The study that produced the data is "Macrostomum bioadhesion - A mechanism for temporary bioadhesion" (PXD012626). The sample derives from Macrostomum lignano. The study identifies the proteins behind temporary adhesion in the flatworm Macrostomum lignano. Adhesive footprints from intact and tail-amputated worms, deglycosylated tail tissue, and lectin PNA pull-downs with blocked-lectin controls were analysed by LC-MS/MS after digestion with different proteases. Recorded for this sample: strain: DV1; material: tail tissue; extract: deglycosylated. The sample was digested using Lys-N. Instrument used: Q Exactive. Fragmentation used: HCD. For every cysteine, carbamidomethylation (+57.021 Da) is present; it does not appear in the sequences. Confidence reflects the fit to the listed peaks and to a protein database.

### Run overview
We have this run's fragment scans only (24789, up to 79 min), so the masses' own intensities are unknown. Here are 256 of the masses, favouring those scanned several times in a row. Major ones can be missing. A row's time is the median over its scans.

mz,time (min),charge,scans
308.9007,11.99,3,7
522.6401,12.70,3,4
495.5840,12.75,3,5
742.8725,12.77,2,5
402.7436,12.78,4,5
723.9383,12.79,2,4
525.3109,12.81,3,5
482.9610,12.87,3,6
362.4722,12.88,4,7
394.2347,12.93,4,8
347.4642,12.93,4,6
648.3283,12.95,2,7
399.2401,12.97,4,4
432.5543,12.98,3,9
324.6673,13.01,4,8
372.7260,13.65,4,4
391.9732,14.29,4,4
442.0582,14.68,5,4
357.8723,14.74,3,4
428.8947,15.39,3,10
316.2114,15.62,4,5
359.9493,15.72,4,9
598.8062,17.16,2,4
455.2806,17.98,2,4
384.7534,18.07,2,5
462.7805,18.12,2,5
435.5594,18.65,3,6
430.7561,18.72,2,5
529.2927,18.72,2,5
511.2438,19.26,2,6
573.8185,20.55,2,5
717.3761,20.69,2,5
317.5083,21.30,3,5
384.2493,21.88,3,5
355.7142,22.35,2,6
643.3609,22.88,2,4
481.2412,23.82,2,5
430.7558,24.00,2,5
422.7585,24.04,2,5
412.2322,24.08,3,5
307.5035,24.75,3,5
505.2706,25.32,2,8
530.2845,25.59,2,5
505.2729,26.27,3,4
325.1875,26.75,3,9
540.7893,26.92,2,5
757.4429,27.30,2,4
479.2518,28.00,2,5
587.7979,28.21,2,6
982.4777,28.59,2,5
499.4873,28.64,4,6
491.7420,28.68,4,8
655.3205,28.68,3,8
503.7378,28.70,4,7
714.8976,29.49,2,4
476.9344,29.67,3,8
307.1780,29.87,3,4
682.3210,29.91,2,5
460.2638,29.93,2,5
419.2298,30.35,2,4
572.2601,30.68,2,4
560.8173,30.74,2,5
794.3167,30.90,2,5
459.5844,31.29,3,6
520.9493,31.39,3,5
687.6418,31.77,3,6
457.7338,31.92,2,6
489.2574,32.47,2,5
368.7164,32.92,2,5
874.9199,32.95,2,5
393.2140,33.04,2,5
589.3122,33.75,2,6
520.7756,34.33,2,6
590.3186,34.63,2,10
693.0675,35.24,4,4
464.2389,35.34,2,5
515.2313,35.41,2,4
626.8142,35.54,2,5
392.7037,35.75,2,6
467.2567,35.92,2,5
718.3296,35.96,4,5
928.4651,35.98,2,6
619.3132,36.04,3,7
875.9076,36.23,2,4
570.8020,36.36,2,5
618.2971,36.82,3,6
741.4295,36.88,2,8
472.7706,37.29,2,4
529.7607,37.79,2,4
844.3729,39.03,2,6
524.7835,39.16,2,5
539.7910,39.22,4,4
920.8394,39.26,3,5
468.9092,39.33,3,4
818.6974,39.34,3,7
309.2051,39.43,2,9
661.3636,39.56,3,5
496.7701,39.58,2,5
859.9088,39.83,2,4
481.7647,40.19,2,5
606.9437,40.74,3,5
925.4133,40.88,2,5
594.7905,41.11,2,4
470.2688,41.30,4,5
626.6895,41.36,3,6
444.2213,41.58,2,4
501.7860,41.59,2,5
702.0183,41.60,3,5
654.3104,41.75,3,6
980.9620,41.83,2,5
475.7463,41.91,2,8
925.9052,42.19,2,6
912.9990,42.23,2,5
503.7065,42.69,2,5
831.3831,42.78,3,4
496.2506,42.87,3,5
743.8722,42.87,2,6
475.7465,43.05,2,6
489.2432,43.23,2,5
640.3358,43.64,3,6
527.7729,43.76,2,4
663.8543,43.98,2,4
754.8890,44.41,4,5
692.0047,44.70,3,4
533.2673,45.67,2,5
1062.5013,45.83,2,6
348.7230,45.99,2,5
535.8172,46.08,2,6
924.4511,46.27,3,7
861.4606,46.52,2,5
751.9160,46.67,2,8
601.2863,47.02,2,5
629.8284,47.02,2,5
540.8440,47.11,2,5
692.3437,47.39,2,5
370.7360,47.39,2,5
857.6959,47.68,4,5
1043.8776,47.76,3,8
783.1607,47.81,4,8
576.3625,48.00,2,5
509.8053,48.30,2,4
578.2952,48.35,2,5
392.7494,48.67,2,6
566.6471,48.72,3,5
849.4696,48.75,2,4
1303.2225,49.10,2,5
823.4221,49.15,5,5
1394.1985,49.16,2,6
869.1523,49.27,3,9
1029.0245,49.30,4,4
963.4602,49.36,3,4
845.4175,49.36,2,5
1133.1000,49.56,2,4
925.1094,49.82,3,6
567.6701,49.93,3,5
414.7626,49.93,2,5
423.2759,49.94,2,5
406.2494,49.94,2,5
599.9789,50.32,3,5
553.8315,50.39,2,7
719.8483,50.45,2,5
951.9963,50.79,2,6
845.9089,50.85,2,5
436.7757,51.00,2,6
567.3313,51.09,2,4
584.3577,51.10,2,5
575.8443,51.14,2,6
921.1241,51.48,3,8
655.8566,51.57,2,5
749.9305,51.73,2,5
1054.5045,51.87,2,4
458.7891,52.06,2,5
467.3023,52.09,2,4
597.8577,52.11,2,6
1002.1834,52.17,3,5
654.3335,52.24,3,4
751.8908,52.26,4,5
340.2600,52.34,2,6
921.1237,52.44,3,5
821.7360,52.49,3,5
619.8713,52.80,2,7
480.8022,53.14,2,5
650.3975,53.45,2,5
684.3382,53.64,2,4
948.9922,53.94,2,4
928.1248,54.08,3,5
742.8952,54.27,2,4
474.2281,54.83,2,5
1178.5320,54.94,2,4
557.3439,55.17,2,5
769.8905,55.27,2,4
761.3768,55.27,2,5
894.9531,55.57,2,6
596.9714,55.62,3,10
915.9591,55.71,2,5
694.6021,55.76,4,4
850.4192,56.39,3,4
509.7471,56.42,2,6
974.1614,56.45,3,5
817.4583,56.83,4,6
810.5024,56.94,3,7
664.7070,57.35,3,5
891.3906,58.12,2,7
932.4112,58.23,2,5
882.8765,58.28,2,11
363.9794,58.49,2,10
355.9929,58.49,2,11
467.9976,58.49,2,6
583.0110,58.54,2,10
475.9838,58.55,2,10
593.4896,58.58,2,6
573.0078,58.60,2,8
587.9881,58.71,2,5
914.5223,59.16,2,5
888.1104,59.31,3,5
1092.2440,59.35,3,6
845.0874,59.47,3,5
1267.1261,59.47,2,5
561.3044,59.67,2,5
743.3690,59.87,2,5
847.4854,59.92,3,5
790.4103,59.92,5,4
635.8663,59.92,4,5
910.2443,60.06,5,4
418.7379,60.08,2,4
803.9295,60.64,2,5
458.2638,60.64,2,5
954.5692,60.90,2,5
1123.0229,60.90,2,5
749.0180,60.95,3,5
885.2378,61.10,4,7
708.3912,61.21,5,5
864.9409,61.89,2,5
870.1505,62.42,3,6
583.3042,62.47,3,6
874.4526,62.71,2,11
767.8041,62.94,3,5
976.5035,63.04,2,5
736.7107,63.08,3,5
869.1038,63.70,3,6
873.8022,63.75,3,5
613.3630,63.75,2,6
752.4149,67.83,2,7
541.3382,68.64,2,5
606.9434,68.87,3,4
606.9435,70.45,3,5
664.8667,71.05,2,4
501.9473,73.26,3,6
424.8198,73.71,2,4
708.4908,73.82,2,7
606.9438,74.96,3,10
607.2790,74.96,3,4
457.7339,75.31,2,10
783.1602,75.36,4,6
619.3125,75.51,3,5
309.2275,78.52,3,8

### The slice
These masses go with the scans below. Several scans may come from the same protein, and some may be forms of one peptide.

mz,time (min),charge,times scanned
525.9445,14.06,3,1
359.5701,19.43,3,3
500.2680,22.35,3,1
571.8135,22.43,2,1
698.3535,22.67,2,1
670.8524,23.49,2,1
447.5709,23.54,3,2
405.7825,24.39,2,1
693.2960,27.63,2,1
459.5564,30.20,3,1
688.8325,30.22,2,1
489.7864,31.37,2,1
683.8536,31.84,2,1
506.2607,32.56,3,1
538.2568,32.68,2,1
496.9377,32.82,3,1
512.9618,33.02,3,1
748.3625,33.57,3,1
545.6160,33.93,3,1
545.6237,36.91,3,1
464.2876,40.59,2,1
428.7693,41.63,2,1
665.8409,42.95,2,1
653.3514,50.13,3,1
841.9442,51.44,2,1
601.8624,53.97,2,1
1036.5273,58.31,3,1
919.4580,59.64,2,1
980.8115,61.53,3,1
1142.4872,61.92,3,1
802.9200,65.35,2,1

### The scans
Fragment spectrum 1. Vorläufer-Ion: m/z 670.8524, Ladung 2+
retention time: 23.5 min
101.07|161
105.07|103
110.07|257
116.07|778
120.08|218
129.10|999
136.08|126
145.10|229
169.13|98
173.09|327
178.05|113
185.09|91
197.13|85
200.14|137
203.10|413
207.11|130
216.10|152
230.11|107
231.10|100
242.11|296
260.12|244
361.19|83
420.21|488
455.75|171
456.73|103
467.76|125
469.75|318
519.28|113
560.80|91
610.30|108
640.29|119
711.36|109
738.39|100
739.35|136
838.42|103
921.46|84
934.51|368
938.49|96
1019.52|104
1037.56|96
Ranked matches: {"KAPNYHQVVTSP": 0.99}
Protein: VWFD domain-containing protein (A0A1I8JE62)
Interpreted peaks:
| m/z | ion |
|---|---|
| 101.07 | Imm-Q |
| 110.07 | Imm-H |
| 116.07 | y1+ |
| 136.08 | Imm-Y |
| 185.09 | y2-H2O+ |
| 200.14 | b2+ |
| 203.10 | y2+ |
| 420.21 | b7++ |
| 456.73 | y8-H2O++ |
| 469.75 | b8++ |
| 519.28 | b9++ |
| 560.80 | b10-H2O++ |
| 640.29 | int PNYHQ |
| 711.36 | b6+ |
| 739.35 | int PNYHQV |
| 921.46 | b8-NH3+ |
| 938.49 | b8+ |
| 1037.56 | b9+ |

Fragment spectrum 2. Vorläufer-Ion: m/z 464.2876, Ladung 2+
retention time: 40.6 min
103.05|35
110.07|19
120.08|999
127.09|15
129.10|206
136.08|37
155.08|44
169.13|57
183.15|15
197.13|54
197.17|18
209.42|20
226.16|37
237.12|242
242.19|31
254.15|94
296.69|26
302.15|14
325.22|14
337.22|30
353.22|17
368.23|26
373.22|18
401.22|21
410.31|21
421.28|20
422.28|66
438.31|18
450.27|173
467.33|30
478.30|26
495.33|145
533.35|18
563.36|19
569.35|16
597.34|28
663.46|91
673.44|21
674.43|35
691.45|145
Ranked matches: {"KLPVGPVFA": 0.99}
Protein: Calponin-homology (CH) domain-containing protein (BOX15_Mlig032423g3, A0A267FWX4)
Interpreted peaks:
| m/z | ion |
|---|---|
| 120.08 | Imm-F |
| 127.09 | int GP-CO |
| 155.08 | int GP |
| 169.13 | int PV-CO |
| 197.13 | int PV |
| 237.12 | y2+ |
| 242.19 | b2+ |
| 254.15 | int PVG |
| 296.69 | b6++ |
| 337.22 | b7-H2O++ |
| 353.22 | int VGPV |
| 401.22 | int GPVF |
| 410.31 | a4+ |
| 421.28 | b4-NH3+ |
| 438.31 | b4+ |
| 450.27 | int PVGPV |
| 467.33 | a5+ |
| 478.30 | b5-NH3+ |
| 495.33 | b5+ |
| 597.34 | int PVGPVF |
| 663.46 | a7+ |
| 673.44 | b7-H2O+ |
| 674.43 | b7-NH3+ |
| 691.45 | b7+ |

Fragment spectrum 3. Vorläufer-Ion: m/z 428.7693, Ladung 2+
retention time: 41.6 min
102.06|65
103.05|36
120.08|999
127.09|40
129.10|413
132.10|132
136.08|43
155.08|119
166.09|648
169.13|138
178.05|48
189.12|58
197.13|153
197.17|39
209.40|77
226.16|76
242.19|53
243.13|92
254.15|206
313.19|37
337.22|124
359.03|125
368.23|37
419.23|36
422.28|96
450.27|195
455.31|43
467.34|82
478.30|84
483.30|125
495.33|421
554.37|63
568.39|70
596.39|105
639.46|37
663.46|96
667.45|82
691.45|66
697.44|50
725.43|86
Compared with scan 2, this peptide measures about 71.04 Da lighter. Recurring here: that scan's b2+, b5+ and b7+. Moved by the same mass: that scan's y2+ to 166.09 (y1+ here).
Ranked matches: {"KLPVGPVF": 0.98}
Protein: Calponin-homology (CH) domain-containing protein (BOX15_Mlig032423g3, A0A267FWX4)
Interpreted peaks:
| m/z | ion |
|---|---|
| 120.08 | Imm-F |
| 127.09 | int GP-CO |
| 155.08 | int GP |
| 166.09 | y1+ |
| 169.13 | int PV-CO |
| 197.13 | int PV |
| 242.19 | b2+ |
| 254.15 | int PVG |
| 337.22 | b7-H2O++ |
| 419.23 | y4+ |
| 450.27 | int PVGPV |
| 467.34 | a5+ |
| 478.30 | b5-NH3+ |
| 495.33 | b5+ |
| 663.46 | a7+ |
| 691.45 | b7+ |

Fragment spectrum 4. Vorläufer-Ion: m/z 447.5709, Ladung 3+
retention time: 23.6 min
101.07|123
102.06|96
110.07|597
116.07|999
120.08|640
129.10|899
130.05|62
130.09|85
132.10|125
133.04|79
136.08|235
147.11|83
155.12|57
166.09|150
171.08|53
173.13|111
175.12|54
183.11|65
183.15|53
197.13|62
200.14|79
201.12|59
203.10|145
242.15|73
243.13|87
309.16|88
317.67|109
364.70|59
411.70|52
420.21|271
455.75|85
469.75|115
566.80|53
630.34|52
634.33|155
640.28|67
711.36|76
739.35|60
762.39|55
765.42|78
The same neutral mass as scan 1, in a different charge state and at about the same time. Recurring here: that scan's b2+, b6+, b7++, b8++, y1+ and y2+.
Ranked matches: {"KAPNYHQVVTSP": 0.99}
Protein: VWFD domain-containing protein (A0A1I8JE62)
Interpreted peaks:
| m/z | ion |
|---|---|
| 101.07 | Imm-Q |
| 110.07 | Imm-H |
| 116.07 | y1+ |
| 136.08 | Imm-Y |
| 173.13 | int VT-CO |
| 183.11 | b2-NH3+ |
| 200.14 | b2+ |
| 201.12 | int VT |
| 203.10 | y2+ |
| 411.70 | b7-NH3++ |
| 420.21 | b7++ |
| 469.75 | b8++ |
| 640.28 | int PNYHQ |
| 711.36 | b6+ |
| 739.35 | int PNYHQV |

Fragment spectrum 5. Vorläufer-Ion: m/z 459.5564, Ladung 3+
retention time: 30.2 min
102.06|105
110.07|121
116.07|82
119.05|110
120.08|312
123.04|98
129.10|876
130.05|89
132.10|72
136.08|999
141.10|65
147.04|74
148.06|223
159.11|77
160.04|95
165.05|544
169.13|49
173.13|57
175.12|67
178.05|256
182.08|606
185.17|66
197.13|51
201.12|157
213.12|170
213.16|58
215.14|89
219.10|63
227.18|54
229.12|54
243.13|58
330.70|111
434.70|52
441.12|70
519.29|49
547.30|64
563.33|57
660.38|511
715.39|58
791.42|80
Ranked matches: {"KSCGGKDYLSVY": 0.60}
Protein: WSC domain-containing protein (BOX15_Mlig011106g1, A0A267GJL4), if the peptide is right
Interpreted peaks:
| m/z | ion |
|---|---|
| 136.08 | Imm-Y |
| 182.08 | y1+ |

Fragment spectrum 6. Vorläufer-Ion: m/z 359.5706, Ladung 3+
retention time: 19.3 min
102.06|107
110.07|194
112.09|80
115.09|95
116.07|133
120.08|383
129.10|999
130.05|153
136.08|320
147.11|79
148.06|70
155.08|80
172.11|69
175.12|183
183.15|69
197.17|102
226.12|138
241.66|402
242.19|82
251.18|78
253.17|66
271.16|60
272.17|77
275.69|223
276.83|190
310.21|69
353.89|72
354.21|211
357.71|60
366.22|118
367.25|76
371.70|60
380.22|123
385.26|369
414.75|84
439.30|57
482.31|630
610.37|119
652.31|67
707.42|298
Ranked matches: {"KLKPGAPLRP": 0.99}
Protein: Calponin-homology (CH) domain-containing protein (BOX15_Mlig032423g3, A0A267FWX4)
Interpreted peaks:
| m/z | ion |
|---|---|
| 112.09 | Imm-R-NH3 |
| 116.07 | y1+ |
| 226.12 | int PGA |
| 241.66 | y4++ |
| 242.19 | b2+ |
| 272.17 | y2+ |
| 353.89 | parent-NH3+++ |
| 354.21 | y7++ |
| 367.25 | y3-H2O+ |
| 385.26 | y3+ |
| 482.31 | y4+ |
| 610.37 | y6+ |
| 707.42 | y7+ |

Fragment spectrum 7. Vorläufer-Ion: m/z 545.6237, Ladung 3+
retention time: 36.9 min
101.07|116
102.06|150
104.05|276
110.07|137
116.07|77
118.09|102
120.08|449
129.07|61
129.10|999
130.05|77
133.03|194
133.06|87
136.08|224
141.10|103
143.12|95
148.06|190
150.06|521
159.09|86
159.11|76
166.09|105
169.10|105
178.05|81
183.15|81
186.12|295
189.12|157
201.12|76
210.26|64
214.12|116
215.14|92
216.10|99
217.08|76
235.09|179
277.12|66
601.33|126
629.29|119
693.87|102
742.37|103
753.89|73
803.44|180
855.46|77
Ranked matches: {"KVFGPRGMISQAGGVM": 0.90}
Protein: VWFD domain-containing protein (A0A1I8JE62)
Interpreted peaks:
| m/z | ion |
|---|---|
| 101.07 | Imm-Q |
| 104.05 | Imm-M |
| 120.08 | Imm-F |
| 150.06 | y1+ |
| 214.12 | int GGV |
| 601.33 | b11++ |
| 693.87 | b14++ |
| 753.89 | y15++ |
| 855.46 | b8-H2O+ |

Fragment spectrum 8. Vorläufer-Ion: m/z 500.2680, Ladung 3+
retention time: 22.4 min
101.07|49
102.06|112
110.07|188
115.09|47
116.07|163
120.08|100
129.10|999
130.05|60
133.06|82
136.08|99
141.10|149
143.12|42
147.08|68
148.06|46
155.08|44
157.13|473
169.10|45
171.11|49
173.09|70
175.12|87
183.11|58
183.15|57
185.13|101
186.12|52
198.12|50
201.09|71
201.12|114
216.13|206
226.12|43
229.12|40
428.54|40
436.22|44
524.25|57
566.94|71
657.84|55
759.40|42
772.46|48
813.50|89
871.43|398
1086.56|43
Ranked matches: {"AIEVSKPINRDEQ": 0.85}
Protein: VWFD domain-containing protein (A0A1I8JE62)
Interpreted peaks:
| m/z | ion |
|---|---|
| 101.07 | Imm-Q |
| 102.06 | Imm-E |
| 130.05 | y1-NH3+ |
| 147.08 | y1+ |
| 157.13 | a2+ |
| 185.13 | b2+ |
| 436.22 | y7++ |
| 657.84 | y11++ |
| 871.43 | y7+ |
| 1086.56 | y9+ |

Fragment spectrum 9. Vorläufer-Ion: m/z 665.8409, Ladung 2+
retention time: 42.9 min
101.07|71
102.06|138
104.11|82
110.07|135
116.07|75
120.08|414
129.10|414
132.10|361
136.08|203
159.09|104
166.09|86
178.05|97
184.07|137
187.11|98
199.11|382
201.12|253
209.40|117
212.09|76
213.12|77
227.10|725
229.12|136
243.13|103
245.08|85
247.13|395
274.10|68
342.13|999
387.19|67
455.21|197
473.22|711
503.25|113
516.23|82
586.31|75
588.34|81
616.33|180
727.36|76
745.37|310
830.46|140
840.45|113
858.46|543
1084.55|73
Ranked matches: {"KTSGEIELPEDL": 0.99}
Protein: VWFD domain-containing protein (A0A1I8JE62)
Interpreted peaks:
| m/z | ion |
|---|---|
| 102.06 | Imm-E |
| 132.10 | y1+ |
| 213.12 | b2-NH3+ |
| 229.12 | y2-H2O+ |
| 247.13 | y2+ |
| 274.10 | int SGE |
| 342.13 | int PED |
| 387.19 | int SGEI |
| 455.21 | y4-H2O+ |
| 473.22 | y4+ |
| 503.25 | b5+ |
| 586.31 | y5+ |
| 588.34 | a6+ |
| 616.33 | b6+ |
| 727.36 | b7-H2O+ |
| 745.37 | b7+ |
| 830.46 | a8+ |
| 840.45 | b8-H2O+ |
| 858.46 | b8+ |
| 1084.55 | b10+ |

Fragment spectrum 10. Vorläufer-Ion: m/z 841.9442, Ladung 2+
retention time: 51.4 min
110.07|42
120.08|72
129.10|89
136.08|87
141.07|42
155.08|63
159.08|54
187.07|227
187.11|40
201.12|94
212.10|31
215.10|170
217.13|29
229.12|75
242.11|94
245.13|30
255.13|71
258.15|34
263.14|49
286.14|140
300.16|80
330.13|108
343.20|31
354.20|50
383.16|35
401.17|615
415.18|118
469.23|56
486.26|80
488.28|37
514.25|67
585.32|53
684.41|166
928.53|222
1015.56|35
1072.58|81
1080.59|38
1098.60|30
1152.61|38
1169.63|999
Ranked matches: {"ADVDIPGSPFPVRIEA": 0.99}
Protein: Calponin-homology (CH) domain-containing protein (BOX15_Mlig032423g3, A0A267FWX4)
Interpreted peaks:
| m/z | ion |
|---|---|
| 120.08 | Imm-F |
| 155.08 | int PG |
| 159.08 | a2+ |
| 187.07 | b2+ |
| 187.11 | int DV-CO |
| 201.12 | int DI-CO |
| 215.10 | int DV |
| 217.13 | int PF-CO |
| 229.12 | int DI |
| 242.11 | int PGS |
| 245.13 | int PF |
| 258.15 | a3+ |
| 286.14 | b3+ |
| 330.13 | int DVD |
| 383.16 | b4-H2O+ |
| 401.17 | b4+ |
| 486.26 | a5+ |
| 488.28 | y4+ |
| 514.25 | b5+ |
| 585.32 | y11++ |
| 684.41 | y6+ |
| 928.53 | y8+ |
| 1015.56 | y9+ |
| 1072.58 | y10+ |
| 1152.61 | y11-NH3+ |
| 1169.63 | y11+ |

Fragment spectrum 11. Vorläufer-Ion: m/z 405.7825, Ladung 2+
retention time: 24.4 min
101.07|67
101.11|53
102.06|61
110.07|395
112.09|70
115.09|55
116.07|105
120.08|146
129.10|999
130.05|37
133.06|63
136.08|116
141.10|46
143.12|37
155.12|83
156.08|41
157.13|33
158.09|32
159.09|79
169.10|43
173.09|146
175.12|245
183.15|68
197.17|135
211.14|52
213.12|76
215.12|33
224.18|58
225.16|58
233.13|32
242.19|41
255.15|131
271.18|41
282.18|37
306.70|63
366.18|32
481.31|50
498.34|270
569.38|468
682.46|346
Ranked matches: {"KLAPIIR": 0.99}
Protein: VWFD domain-containing protein (A0A1I8JE62)
Interpreted peaks:
| m/z | ion |
|---|---|
| 101.11 | a1+ |
| 112.09 | Imm-R-NH3 |
| 158.09 | y1-NH3+ |
| 175.12 | y1+ |
| 224.18 | b2-H2O+ |
| 225.16 | b2-NH3+ |
| 242.19 | b2+ |
| 271.18 | y2-NH3+ |
| 282.18 | int LAP |
| 481.31 | y4-NH3+ |
| 498.34 | y4+ |
| 569.38 | y5+ |
| 682.46 | y6+ |

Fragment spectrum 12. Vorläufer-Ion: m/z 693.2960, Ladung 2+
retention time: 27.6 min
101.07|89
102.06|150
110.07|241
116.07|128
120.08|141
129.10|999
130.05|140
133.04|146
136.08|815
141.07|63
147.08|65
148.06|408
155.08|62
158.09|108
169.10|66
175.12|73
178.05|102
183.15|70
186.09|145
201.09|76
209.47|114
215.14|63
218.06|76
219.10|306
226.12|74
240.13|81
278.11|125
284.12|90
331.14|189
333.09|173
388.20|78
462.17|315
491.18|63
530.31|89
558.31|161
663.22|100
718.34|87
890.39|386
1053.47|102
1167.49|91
Ranked matches: {"KVCGLCGDYNAE": 0.99}
Protein: VWFD domain-containing protein (A0A1I8JE62)
Interpreted peaks:
| m/z | ion |
|---|---|
| 102.06 | Imm-E |
| 130.05 | y1-H2O+ |
| 133.04 | Imm-C(cam) |
| 136.08 | Imm-Y |
| 148.06 | y1+ |
| 201.09 | y2-H2O+ |
| 219.10 | y2+ |
| 331.14 | int CGL |
| 333.09 | int CGD |
| 388.20 | b3+ |
| 491.18 | int CGLC |
| 530.31 | a5+ |
| 558.31 | b5+ |
| 718.34 | b6+ |
| 890.39 | b8+ |
| 1167.49 | b10+ |

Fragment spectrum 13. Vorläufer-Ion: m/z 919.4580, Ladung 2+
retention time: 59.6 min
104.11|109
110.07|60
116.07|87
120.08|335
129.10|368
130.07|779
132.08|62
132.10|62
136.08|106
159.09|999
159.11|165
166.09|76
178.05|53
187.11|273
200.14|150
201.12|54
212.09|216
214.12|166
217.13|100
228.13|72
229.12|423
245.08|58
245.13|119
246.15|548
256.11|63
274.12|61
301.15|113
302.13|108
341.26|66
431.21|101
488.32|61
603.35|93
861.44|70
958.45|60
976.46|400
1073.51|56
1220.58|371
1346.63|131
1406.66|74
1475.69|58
Ranked matches: {"KVLFDEEDPFWSVNI": 0.99}
Protein: VWFD domain-containing protein (A0A1I8JE62)
Interpreted peaks:
| m/z | ion |
|---|---|
| 120.08 | Imm-F |
| 132.10 | y1+ |
| 159.09 | Imm-W |
| 159.11 | int SV-CO |
| 187.11 | int SV |
| 214.12 | int VN |
| 217.13 | int PF-CO |
| 228.13 | y2-H2O+ |
| 229.12 | y2-NH3+ |
| 245.08 | int DE |
| 245.13 | int PF |
| 246.15 | y2+ |
| 256.11 | int WS-H2O |
| 274.12 | int WS |
| 301.15 | int SVN |
| 341.26 | b3+ |
| 431.21 | int PFW |
| 488.32 | b4+ |
| 603.35 | b5+ |
| 861.44 | b7+ |
| 958.45 | b8-H2O+ |
| 976.46 | b8+ |
| 1073.51 | b9+ |
| 1220.58 | b10+ |
| 1406.66 | b11+ |
| 1475.69 | b12-H2O+ |

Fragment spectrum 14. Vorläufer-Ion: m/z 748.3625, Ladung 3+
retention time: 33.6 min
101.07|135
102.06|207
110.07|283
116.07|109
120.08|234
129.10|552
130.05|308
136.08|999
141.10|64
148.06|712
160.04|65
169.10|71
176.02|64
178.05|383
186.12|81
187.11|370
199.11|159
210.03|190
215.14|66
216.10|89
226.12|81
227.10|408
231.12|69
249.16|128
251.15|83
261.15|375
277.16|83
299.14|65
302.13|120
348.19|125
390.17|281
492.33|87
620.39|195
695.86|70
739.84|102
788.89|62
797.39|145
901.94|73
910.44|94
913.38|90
Ranked matches: {"KLHIQPSNMSNQNTPEYLE": 0.90}
Protein: Histone deacetylase (A0A1I8IDR1)
Interpreted peaks:
| m/z | ion |
|---|---|
| 101.07 | Imm-Q |
| 102.06 | Imm-E |
| 110.07 | Imm-H |
| 130.05 | y1-H2O+ |
| 136.08 | Imm-Y |
| 148.06 | y1+ |
| 199.11 | int TP |
| 216.10 | int NT |
| 226.12 | int QP |
| 227.10 | int PE |
| 249.16 | int YL-CO |
| 251.15 | int LH |
| 261.15 | y2+ |
| 277.16 | int YL |
| 299.14 | int PSN |
| 390.17 | int PEY |
| 492.33 | b4+ |
| 620.39 | b5+ |
| 788.89 | b14-NH3++ |
| 797.39 | b14++ |
| 901.94 | b16-NH3++ |
| 910.44 | b16++ |

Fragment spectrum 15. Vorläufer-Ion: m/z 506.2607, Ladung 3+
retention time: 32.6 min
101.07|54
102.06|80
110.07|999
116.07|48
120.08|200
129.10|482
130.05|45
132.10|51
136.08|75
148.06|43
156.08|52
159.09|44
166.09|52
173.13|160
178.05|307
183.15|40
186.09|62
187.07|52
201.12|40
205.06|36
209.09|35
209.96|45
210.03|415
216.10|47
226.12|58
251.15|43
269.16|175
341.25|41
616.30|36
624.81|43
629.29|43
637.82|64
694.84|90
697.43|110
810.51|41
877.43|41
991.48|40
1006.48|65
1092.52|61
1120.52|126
Ranked matches: {"KNTFTRWANEHL": 0.90}
Protein: Calponin-homology (CH) domain-containing protein (BOX15_Mlig032423g3, A0A267FWX4)
Interpreted peaks:
| m/z | ion |
|---|---|
| 102.06 | Imm-E |
| 110.07 | Imm-H |
| 120.08 | Imm-F |
| 132.10 | y1+ |
| 159.09 | Imm-W |
| 226.12 | b2-NH3+ |
| 251.15 | y2-H2O+ |
| 269.16 | y2+ |
| 616.30 | b10-NH3++ |
| 624.81 | b10++ |
| 637.82 | y10++ |
| 694.84 | y11++ |

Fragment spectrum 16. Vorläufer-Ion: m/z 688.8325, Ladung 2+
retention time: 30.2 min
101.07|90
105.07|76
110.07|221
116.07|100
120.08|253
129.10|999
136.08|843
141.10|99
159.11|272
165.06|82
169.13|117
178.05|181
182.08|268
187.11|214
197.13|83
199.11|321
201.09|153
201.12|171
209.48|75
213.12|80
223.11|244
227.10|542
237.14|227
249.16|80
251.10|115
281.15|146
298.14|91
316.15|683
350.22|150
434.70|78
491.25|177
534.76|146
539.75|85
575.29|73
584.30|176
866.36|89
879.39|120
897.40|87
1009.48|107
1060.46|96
Ranked matches: {"KSCGGKDYLSVY": 0.90}
Protein: WSC domain-containing protein (BOX15_Mlig011106g1, A0A267GJL4)
Interpreted peaks:
| m/z | ion |
|---|---|
| 136.08 | Imm-Y |
| 182.08 | y1+ |
| 199.11 | b2-NH3+ |
| 281.15 | y2+ |
| 539.75 | b10-H2O++ |
| 1009.48 | b9+ |

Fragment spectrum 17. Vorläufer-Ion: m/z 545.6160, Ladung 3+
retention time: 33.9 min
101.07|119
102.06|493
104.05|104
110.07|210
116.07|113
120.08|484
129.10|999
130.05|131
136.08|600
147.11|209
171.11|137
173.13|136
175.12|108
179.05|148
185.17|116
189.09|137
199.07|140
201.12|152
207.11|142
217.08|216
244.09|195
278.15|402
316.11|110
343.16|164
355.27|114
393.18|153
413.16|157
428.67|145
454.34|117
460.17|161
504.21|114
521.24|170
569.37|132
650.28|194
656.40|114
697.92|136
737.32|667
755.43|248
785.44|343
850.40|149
Ranked matches: {"KLLVDSELSEQDMK": 0.99}
Protein: VWFD domain-containing protein (A0A1I8JE62)
Interpreted peaks:
| m/z | ion |
|---|---|
| 101.07 | Imm-Q |
| 102.06 | Imm-E |
| 104.05 | Imm-M |
| 129.10 | y1-H2O+ |
| 147.11 | y1+ |
| 278.15 | y2+ |
| 355.27 | b3+ |
| 393.18 | y3+ |
| 454.34 | b4+ |
| 460.17 | int SEQD |
| 504.21 | y4-NH3+ |
| 521.24 | y4+ |
| 569.37 | b5+ |
| 650.28 | y5+ |
| 656.40 | b6+ |
| 737.32 | y6+ |
| 785.44 | b7+ |
| 850.40 | y7+ |

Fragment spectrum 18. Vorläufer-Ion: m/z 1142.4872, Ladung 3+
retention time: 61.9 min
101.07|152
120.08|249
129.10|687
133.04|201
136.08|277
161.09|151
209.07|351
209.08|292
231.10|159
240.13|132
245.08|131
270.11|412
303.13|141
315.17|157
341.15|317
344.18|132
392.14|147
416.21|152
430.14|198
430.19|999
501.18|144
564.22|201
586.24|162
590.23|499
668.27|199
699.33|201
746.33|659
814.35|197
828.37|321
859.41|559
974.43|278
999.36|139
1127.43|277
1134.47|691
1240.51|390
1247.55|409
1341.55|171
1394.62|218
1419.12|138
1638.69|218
Ranked matches: {"KESCYCGNQITSNLMDEFLCDLRCPGDAA isolated at M+1": 0.99}
Protein: WSC domain-containing protein (BOX15_Mlig011106g1, A0A267GJL4)
Interpreted peaks:
| m/z | ion |
|---|---|
| 101.07 | Imm-Q |
| 120.08 | Imm-F |
| 133.04 | Imm-C(cam) |
| 136.08 | Imm-Y |
| 161.09 | y2+ |
| 240.13 | b2-H2O+ |
| 245.08 | int DE |
| 270.11 | int PGD |
| 303.13 | int TSN |
| 315.17 | int SNL |
| 341.15 | int PGDA |
| 392.14 | int DEF |
| 416.21 | int ITSN |
| 430.14 | int CPGD |
| 430.19 | y5+ |
| 564.22 | b9++ |
| 590.23 | y6+ |
| 668.27 | b5+ |
| 746.33 | y7+ |
| 828.37 | b14++ |
| 859.41 | y8+ |
| 974.43 | y9+ |
| 999.36 | b8+ |
| 1127.43 | b9+ |
| 1134.47 | y10+ |
| 1240.51 | b10+ |
| 1247.55 | y11+ |
| 1341.55 | b11+ |
| 1394.62 | y12+ |
| 1638.69 | y14+ |

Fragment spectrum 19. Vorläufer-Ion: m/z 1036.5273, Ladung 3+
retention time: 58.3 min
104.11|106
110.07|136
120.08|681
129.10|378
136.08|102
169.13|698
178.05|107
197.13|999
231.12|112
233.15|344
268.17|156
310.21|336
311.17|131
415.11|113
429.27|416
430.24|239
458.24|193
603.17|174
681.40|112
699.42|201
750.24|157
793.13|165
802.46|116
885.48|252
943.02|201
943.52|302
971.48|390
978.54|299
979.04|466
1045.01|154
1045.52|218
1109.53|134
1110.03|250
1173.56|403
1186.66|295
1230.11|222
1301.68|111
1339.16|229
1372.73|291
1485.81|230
Ranked matches: {"KHYAVNFPLRDGIDDEAFEQIFAPVIT isolated at M+2": 0.90}
Protein: Histone deacetylase (A0A1I8IDR1)
Interpreted peaks:
| m/z | ion |
|---|---|
| 110.07 | Imm-H |
| 120.08 | Imm-F |
| 136.08 | Imm-Y |
| 233.15 | y2+ |
| 268.17 | int APV |
| 310.21 | int PVI |
| 429.27 | y4+ |
| 458.24 | int VNFP |
| 971.48 | b17++ |
| 1045.01 | b18++ |
| 1045.52 | b18++ isotope |
| 1109.53 | b19++ |
| 1110.03 | b19++ isotope |
| 1173.56 | b20++ |
| 1230.11 | b21++ |
| 1339.16 | b23++ |

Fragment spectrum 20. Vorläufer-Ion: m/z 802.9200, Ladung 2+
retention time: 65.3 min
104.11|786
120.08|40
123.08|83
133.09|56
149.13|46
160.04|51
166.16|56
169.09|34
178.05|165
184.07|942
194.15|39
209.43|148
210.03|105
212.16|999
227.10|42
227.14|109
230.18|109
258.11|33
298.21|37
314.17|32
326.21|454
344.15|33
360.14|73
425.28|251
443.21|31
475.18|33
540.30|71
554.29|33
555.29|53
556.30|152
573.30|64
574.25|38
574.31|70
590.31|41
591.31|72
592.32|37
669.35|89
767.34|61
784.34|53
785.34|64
Ranked matches: unassigned

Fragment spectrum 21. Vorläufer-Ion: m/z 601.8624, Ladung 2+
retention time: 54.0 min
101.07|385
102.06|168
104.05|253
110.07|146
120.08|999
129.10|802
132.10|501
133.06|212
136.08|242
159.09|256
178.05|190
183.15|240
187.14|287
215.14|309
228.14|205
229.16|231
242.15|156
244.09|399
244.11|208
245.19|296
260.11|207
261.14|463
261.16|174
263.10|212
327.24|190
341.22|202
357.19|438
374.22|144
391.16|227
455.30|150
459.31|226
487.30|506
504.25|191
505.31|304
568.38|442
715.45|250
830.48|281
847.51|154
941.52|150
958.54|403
Ranked matches: {"KVVQLFDQLL": 0.99}
Protein: VWFD domain-containing protein (A0A1I8JE62)
Interpreted peaks:
| m/z | ion |
|---|---|
| 101.07 | Imm-Q |
| 120.08 | Imm-F |
| 132.10 | y1+ |
| 245.19 | y2+ |
| 327.24 | b3+ |
| 341.22 | int VQL |
| 391.16 | int FDQ |
| 455.30 | b4+ |
| 504.25 | int QLFD |
| 568.38 | b5+ |
| 715.45 | b6+ |
| 830.48 | b7+ |
| 941.52 | b8-NH3+ |
| 958.54 | b8+ |

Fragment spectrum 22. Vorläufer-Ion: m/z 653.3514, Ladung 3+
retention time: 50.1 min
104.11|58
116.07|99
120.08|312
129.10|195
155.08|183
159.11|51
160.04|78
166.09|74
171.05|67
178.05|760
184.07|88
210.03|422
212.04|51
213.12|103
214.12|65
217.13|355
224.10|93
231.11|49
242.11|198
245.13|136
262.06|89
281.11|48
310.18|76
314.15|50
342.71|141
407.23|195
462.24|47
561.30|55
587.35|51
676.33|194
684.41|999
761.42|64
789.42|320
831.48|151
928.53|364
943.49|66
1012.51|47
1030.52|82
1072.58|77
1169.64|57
Against scan 10, the neutral mass is about 275.16 Da heavier. Shared peaks include that scan's y6+, y8+, y10+ and y11+. Shifted by that mass: that scan's b2+ to 462.24 (b4+ here), b3+ to 561.30 (b5+ here), b4+ to 676.33 (b6+ here), b5+ to 789.42 (b7+ here).
Ranked matches: {"KFADVDIPGSPFPVRIEA": 0.99}
Protein: Calponin-homology (CH) domain-containing protein (BOX15_Mlig032423g3, A0A267FWX4)
Interpreted peaks:
| m/z | ion |
|---|---|
| 120.08 | Imm-F |
| 155.08 | int PG |
| 217.13 | int PF-CO |
| 224.10 | int PGS-H2O |
| 242.11 | int PGS |
| 245.13 | int PF |
| 342.71 | y6++ |
| 462.24 | b4+ |
| 561.30 | b5+ |
| 587.35 | y5+ |
| 676.33 | b6+ |
| 684.41 | y6+ |
| 761.42 | a7+ |
| 789.42 | b7+ |
| 831.48 | y7+ |
| 928.53 | y8+ |
| 943.49 | b9+ |
| 1012.51 | b10-H2O+ |
| 1030.52 | b10+ |
| 1072.58 | y10+ |
| 1169.64 | y11+ |

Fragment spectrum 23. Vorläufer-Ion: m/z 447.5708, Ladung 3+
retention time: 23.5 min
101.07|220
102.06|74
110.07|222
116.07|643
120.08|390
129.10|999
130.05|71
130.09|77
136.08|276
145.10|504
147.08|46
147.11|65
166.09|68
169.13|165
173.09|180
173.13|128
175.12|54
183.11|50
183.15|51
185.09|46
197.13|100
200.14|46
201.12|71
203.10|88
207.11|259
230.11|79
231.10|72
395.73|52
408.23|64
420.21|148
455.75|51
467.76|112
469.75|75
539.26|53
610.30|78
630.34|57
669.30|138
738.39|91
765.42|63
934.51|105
The same precursor as scan 4 and at about the same time. Shared peaks include scan 4's b2+, b7++, b8++, y1+ and y2+.
Ranked matches: {"KAPNYHQVVTSP": 0.99}
Protein: VWFD domain-containing protein (A0A1I8JE62)
Interpreted peaks:
| m/z | ion |
|---|---|
| 101.07 | Imm-Q |
| 110.07 | Imm-H |
| 116.07 | y1+ |
| 136.08 | Imm-Y |
| 183.11 | b2-NH3+ |
| 185.09 | y2-H2O+ |
| 200.14 | b2+ |
| 203.10 | y2+ |
| 420.21 | b7++ |
| 469.75 | b8++ |

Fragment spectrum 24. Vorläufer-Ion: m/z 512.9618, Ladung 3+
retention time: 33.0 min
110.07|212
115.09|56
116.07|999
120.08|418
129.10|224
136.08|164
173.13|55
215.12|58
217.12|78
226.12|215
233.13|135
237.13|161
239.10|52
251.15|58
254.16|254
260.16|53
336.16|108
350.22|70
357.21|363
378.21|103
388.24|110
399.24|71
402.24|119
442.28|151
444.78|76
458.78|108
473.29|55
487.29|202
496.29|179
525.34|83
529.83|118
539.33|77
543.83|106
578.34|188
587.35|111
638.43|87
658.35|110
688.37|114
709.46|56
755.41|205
Ranked matches: {"KRLPNGHLGISFTP": 0.99}
Protein: Calponin-homology (CH) domain-containing protein (BOX15_Mlig032423g3, A0A267FWX4)
Interpreted peaks:
| m/z | ion |
|---|---|
| 110.07 | Imm-H |
| 116.07 | y1+ |
| 120.08 | Imm-F |
| 217.12 | y2+ |
| 251.15 | int HL |
| 336.16 | int SFT |
| 402.24 | b7++ |
| 458.78 | b8++ |
| 487.29 | b9++ |
| 543.83 | b10++ |
| 578.34 | b11-H2O++ |
| 587.35 | b11++ |

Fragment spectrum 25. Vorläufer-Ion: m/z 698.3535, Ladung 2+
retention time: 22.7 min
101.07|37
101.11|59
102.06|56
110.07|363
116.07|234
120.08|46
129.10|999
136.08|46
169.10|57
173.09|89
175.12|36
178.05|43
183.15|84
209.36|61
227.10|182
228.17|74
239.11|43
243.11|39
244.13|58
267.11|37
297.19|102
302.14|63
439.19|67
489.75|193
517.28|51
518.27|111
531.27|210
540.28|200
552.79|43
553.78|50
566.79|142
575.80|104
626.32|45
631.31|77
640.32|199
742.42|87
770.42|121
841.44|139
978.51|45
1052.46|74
Ranked matches: {"KVNGAEIEHTAEP isolated at M+1": 0.99}
Protein: VWFD domain-containing protein (A0A1I8JE62)
Interpreted peaks:
| m/z | ion |
|---|---|
| 101.11 | a1+ |
| 102.06 | Imm-E |
| 110.07 | Imm-H |
| 116.07 | y1+ |
| 173.09 | int TA |
| 227.10 | y2-H2O+ |
| 228.17 | b2+ |
| 239.11 | int HT |
| 243.11 | int NGA |
| 267.11 | int EH |
| 302.14 | int TAE |
| 439.19 | int EHTA |
| 489.75 | b9++ |
| 531.27 | b10-H2O++ |
| 540.28 | b10++ |
| 566.79 | b11-H2O++ |
| 575.80 | b11++ |
| 631.31 | b12-H2O++ |
| 640.32 | b12++ |
| 841.44 | b8+ |
| 978.51 | b9+ |

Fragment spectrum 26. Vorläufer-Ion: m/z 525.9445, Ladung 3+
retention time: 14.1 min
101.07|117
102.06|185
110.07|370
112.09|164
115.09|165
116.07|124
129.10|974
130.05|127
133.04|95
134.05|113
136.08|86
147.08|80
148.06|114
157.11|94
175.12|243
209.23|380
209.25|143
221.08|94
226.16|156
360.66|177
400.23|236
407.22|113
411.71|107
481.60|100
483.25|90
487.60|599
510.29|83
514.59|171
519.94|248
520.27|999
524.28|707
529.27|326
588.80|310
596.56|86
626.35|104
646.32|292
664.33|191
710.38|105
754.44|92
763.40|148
Ranked matches: {"KRDEQRVSIRSSD": 0.99}
Protein: Histone deacetylase (A0A1I8IDR1)
Interpreted peaks:
| m/z | ion |
|---|---|
| 101.07 | Imm-Q |
| 102.06 | Imm-E |
| 112.09 | Imm-R-NH3 |
| 134.05 | y1+ |
| 221.08 | y2+ |
| 400.23 | b3+ |
| 407.22 | b6++ |
| 483.25 | y12+++ |
| 519.94 | parent-H2O+++ |
| 520.27 | parent-NH3+++ |
| 524.28 | y9++ |
| 529.27 | b4+ |
| 588.80 | y10++ |
| 626.35 | b10-NH3++ |
| 646.32 | y11++ |
| 664.33 | y6+ |
| 763.40 | y7+ |

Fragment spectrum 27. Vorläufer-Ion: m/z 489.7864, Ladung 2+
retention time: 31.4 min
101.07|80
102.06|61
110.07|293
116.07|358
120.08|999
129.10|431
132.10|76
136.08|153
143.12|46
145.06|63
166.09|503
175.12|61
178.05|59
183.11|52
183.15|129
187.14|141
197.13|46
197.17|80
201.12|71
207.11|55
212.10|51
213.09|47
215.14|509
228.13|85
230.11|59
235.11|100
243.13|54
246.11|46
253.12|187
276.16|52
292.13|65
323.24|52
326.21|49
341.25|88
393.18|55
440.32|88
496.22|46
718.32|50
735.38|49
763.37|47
Ranked matches: {"KVIVQTGSF": 0.99}
Protein: VWFD domain-containing protein (A0A1I8JE62)
Interpreted peaks:
| m/z | ion |
|---|---|
| 101.07 | Imm-Q |
| 120.08 | Imm-F |
| 166.09 | y1+ |
| 235.11 | y2-H2O+ |
| 246.11 | int TGS |
| 253.12 | y2+ |
| 292.13 | y3-H2O+ |
| 323.24 | b3-H2O+ |
| 326.21 | b6-H2O++ |
| 341.25 | b3+ |
| 393.18 | y4-H2O+ |
| 440.32 | b4+ |

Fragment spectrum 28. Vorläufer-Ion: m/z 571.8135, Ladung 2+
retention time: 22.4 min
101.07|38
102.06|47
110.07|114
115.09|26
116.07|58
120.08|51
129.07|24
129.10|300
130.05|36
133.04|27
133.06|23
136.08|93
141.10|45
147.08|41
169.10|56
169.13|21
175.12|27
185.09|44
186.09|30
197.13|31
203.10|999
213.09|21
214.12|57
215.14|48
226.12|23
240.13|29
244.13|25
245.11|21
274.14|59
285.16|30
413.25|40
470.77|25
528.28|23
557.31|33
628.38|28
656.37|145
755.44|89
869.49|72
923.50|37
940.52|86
Ranked matches: {"KGQVSGVVNAPS": 0.99}
Protein: Calponin-homology (CH) domain-containing protein (BOX15_Mlig032423g3, A0A267FWX4)
Interpreted peaks:
| m/z | ion |
|---|---|
| 101.07 | Imm-Q |
| 169.10 | b2-NH3+ |
| 185.09 | y2-H2O+ |
| 186.09 | int GQ |
| 203.10 | y2+ |
| 214.12 | int VN |
| 226.12 | int VSG-H2O |
| 244.13 | int VSG |
| 274.14 | y3+ |
| 285.16 | int GQV |
| 413.25 | b4+ |
| 470.77 | b10++ |
| 557.31 | b6+ |
| 628.38 | a7+ |
| 656.37 | b7+ |
| 755.44 | b8+ |
| 869.49 | b9+ |
| 923.50 | b10-NH3+ |
| 940.52 | b10+ |

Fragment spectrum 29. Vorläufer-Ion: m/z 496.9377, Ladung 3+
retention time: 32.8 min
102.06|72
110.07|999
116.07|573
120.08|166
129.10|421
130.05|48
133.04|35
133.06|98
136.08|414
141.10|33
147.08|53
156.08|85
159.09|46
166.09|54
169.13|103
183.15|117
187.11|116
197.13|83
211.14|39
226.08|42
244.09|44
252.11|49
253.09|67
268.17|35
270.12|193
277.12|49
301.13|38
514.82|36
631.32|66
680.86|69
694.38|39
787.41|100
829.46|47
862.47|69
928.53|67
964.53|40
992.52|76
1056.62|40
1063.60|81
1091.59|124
Ranked matches: {"KVEIRVSPFYHN": 0.90}
Protein: VWFD domain-containing protein (A0A1I8JE62)
Interpreted peaks:
| m/z | ion |
|---|---|
| 102.06 | Imm-E |
| 110.07 | Imm-H |
| 120.08 | Imm-F |
| 133.06 | y1+ |
| 136.08 | Imm-Y |
| 187.11 | int VS |
| 211.14 | b2-NH3+ |
| 252.11 | y2-H2O+ |
| 253.09 | y2-NH3+ |
| 270.12 | y2+ |
| 301.13 | int YH |
| 631.32 | y10++ |
| 680.86 | y11++ |
| 1056.62 | b9+ |

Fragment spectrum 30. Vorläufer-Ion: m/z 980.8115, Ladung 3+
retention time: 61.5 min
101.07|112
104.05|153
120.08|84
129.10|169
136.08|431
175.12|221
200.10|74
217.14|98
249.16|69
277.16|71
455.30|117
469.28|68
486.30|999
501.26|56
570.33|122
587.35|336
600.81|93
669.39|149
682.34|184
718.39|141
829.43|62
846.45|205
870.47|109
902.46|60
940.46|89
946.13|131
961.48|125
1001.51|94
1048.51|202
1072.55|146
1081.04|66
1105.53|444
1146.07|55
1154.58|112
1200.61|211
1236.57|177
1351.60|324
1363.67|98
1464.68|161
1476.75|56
Ranked matches: {"KNVIDVSNMAQYLIDMGSDQMTPTIR": 0.99}
Protein: VWFD domain-containing protein (A0A1I8JE62)
Interpreted peaks:
| m/z | ion |
|---|---|
| 101.07 | Imm-Q |
| 104.05 | Imm-M |
| 136.08 | Imm-Y |
| 175.12 | y1+ |
| 200.10 | int AQ |
| 277.16 | b5-NH3++ |
| 455.30 | b4+ |
| 469.28 | y4-NH3+ |
| 486.30 | y4+ |
| 501.26 | b9++ |
| 570.33 | b5+ |
| 587.35 | y5+ |
| 600.81 | b11++ |
| 669.39 | b6+ |
| 682.34 | b12++ |
| 718.39 | y6+ |
| 829.43 | y7-NH3+ |
| 846.45 | y7+ |
| 870.47 | b8+ |
| 961.48 | y8+ |
| 1001.51 | b9+ |
| 1048.51 | y9+ |
| 1072.55 | b10+ |
| 1105.53 | y10+ |
| 1200.61 | b11+ |
| 1236.57 | y11+ |
| 1351.60 | y12+ |
| 1363.67 | b12+ |
| 1464.68 | y13+ |
| 1476.75 | b13+ |

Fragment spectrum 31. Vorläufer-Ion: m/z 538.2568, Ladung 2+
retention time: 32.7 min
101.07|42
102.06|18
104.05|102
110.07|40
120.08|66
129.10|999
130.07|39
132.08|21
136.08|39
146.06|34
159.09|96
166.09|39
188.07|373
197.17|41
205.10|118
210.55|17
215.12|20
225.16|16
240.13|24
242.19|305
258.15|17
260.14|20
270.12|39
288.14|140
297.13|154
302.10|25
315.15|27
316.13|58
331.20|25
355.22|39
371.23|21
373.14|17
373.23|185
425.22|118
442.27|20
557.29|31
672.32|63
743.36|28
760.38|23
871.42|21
Ranked matches: {"KELADDAQW": 0.90}
Protein: Calponin-homology (CH) domain-containing protein (BOX15_Mlig032423g3, A0A267FWX4)
Interpreted peaks:
| m/z | ion |
|---|---|
| 101.07 | Imm-Q |
| 102.06 | Imm-E |
| 159.09 | Imm-W |
| 205.10 | y1+ |
| 240.13 | b2-H2O+ |
| 258.15 | b2+ |
| 315.15 | y2-H2O+ |
| 316.13 | y2-NH3+ |
| 371.23 | b3+ |
| 442.27 | b4+ |
| 557.29 | b5+ |
| 672.32 | b6+ |
| 743.36 | b7+ |
| 871.42 | b8+ |

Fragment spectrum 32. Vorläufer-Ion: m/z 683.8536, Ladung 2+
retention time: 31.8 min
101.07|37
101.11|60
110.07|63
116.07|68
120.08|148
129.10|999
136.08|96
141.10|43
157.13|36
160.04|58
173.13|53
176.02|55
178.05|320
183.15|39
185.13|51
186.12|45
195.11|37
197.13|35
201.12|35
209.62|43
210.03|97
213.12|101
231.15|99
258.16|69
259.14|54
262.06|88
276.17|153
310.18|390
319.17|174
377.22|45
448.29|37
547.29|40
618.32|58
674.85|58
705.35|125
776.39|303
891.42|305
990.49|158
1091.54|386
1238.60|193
Ranked matches: {"KFTVDASALDRSG": 0.99}
Protein: Calponin-homology (CH) domain-containing protein (BOX15_Mlig032423g3, A0A267FWX4)
Interpreted peaks:
| m/z | ion |
|---|---|
| 101.11 | a1+ |
| 120.08 | Imm-F |
| 157.13 | int AL-CO |
| 173.13 | int TV-CO |
| 185.13 | int AL |
| 201.12 | int TV |
| 258.16 | b2-H2O+ |
| 259.14 | b2-NH3+ |
| 276.17 | b2+ |
| 319.17 | y3+ |
| 377.22 | b3+ |
| 547.29 | y5+ |
| 618.32 | y6+ |
| 674.85 | parent-H2O++ |
| 705.35 | y7+ |
| 776.39 | y8+ |
| 891.42 | y9+ |
| 990.49 | y10+ |
| 1091.54 | y11+ |
| 1238.60 | y12+ |

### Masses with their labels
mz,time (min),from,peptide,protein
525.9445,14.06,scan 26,KRDEQRVSIRSSD,Histone deacetylase (A0A1I8IDR1)
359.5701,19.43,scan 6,KLKPGAPLRP,Calponin-homology (CH) domain-containing protein (A0A267FWX4)
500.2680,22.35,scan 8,AIEVSKPINRDEQ,VWFD domain-containing protein (A0A1I8JE62)
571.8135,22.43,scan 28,KGQVSGVVNAPS,Calponin-homology (CH) domain-containing protein (A0A267FWX4)
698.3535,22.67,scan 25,KVNGAEIEHTAEP isolated at M+1,VWFD domain-containing protein (A0A1I8JE62)
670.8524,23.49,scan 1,KAPNYHQVVTSP,VWFD domain-containing protein (A0A1I8JE62)
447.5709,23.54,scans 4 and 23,KAPNYHQVVTSP,VWFD domain-containing protein (A0A1I8JE62)
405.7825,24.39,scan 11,KLAPIIR,VWFD domain-containing protein (A0A1I8JE62)
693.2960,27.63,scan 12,KVCGLCGDYNAE,VWFD domain-containing protein (A0A1I8JE62)
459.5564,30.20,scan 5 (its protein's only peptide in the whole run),KSCGGKDYLSVY (uncertain),"WSC domain-containing protein (A0A267GJL4), if the peptide is right (rests on one peptide)"
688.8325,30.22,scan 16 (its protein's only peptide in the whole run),KSCGGKDYLSVY,WSC domain-containing protein (A0A267GJL4) (rests on one peptide)
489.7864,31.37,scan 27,KVIVQTGSF,VWFD domain-containing protein (A0A1I8JE62)
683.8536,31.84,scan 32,KFTVDASALDRSG,Calponin-homology (CH) domain-containing protein (A0A267FWX4)
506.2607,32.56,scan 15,KNTFTRWANEHL,Calponin-homology (CH) domain-containing protein (A0A267FWX4)
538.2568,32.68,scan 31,KELADDAQW,Calponin-homology (CH) domain-containing protein (A0A267FWX4)
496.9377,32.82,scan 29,KVEIRVSPFYHN,VWFD domain-containing protein (A0A1I8JE62)
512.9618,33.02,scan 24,KRLPNGHLGISFTP,Calponin-homology (CH) domain-containing protein (A0A267FWX4)
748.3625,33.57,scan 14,KLHIQPSNMSNQNTPEYLE,Histone deacetylase (A0A1I8IDR1)
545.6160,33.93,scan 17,KLLVDSELSEQDMK,VWFD domain-containing protein (A0A1I8JE62)
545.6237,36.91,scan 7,KVFGPRGMISQAGGVM,VWFD domain-containing protein (A0A1I8JE62)
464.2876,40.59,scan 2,KLPVGPVFA,Calponin-homology (CH) domain-containing protein (A0A267FWX4)
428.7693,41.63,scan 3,KLPVGPVF,Calponin-homology (CH) domain-containing protein (A0A267FWX4)
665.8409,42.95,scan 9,KTSGEIELPEDL,VWFD domain-containing protein (A0A1I8JE62)
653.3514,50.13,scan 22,KFADVDIPGSPFPVRIEA,Calponin-homology (CH) domain-containing protein (A0A267FWX4)
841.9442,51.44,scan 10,ADVDIPGSPFPVRIEA,Calponin-homology (CH) domain-containing protein (A0A267FWX4)
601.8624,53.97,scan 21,KVVQLFDQLL,VWFD domain-containing protein (A0A1I8JE62)
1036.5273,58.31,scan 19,KHYAVNFPLRDGIDDEAFEQIFAPVIT isolated at M+2,Histone deacetylase (A0A1I8IDR1)
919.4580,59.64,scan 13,KVLFDEEDPFWSVNI,VWFD domain-containing protein (A0A1I8JE62)
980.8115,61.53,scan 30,KNVIDVSNMAQYLIDMGSDQMTPTIR,VWFD domain-containing protein (A0A1I8JE62)
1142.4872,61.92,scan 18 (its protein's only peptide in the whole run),KESCYCGNQITSNLMDEFLCDLRCPGDAA isolated at M+1,WSC domain-containing protein (A0A267GJL4) (rests on one peptide)
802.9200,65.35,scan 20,not assigned,-

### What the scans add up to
- Scans 1, 4, 7, 8, 9, 11, 12, 13, 17, 21, 23, 25, 27, 29 and 30: 13 peptides of VWFD domain-containing protein (A0A1I8JE62). These scans cover residues 138-152, 252-277, 351-360, 588-594, 815-830, 1208-1219, 1267-1280, 1503-1515, 1520-1532, 1585-1608, 1614-1625 and 1732-1740 of its 2081 residues.
- Scans 2, 3, 6, 10, 15, 22, 24, 28, 31 and 32: 10 peptides of Calponin-homology (CH) domain-containing protein (BOX15_Mlig032423g3, A0A267FWX4). These scans cover residues 29-37, 42-53, 266-275, 887-911, 1037-1054, 1365-1373 and 1570-1583 of its 2205 residues.
- Scans 14, 19 and 26: 3 peptides of Histone deacetylase (A0A1I8IDR1). These scans cover residues 221-247, 343-361 and 407-419 of its 499 residues.
- Scans 16 and 18: 2 peptides of WSC domain-containing protein (BOX15_Mlig011106g1, A0A267GJL4). These scans cover residues 22-62 of its 62 residues. Scan 5 may belong here too.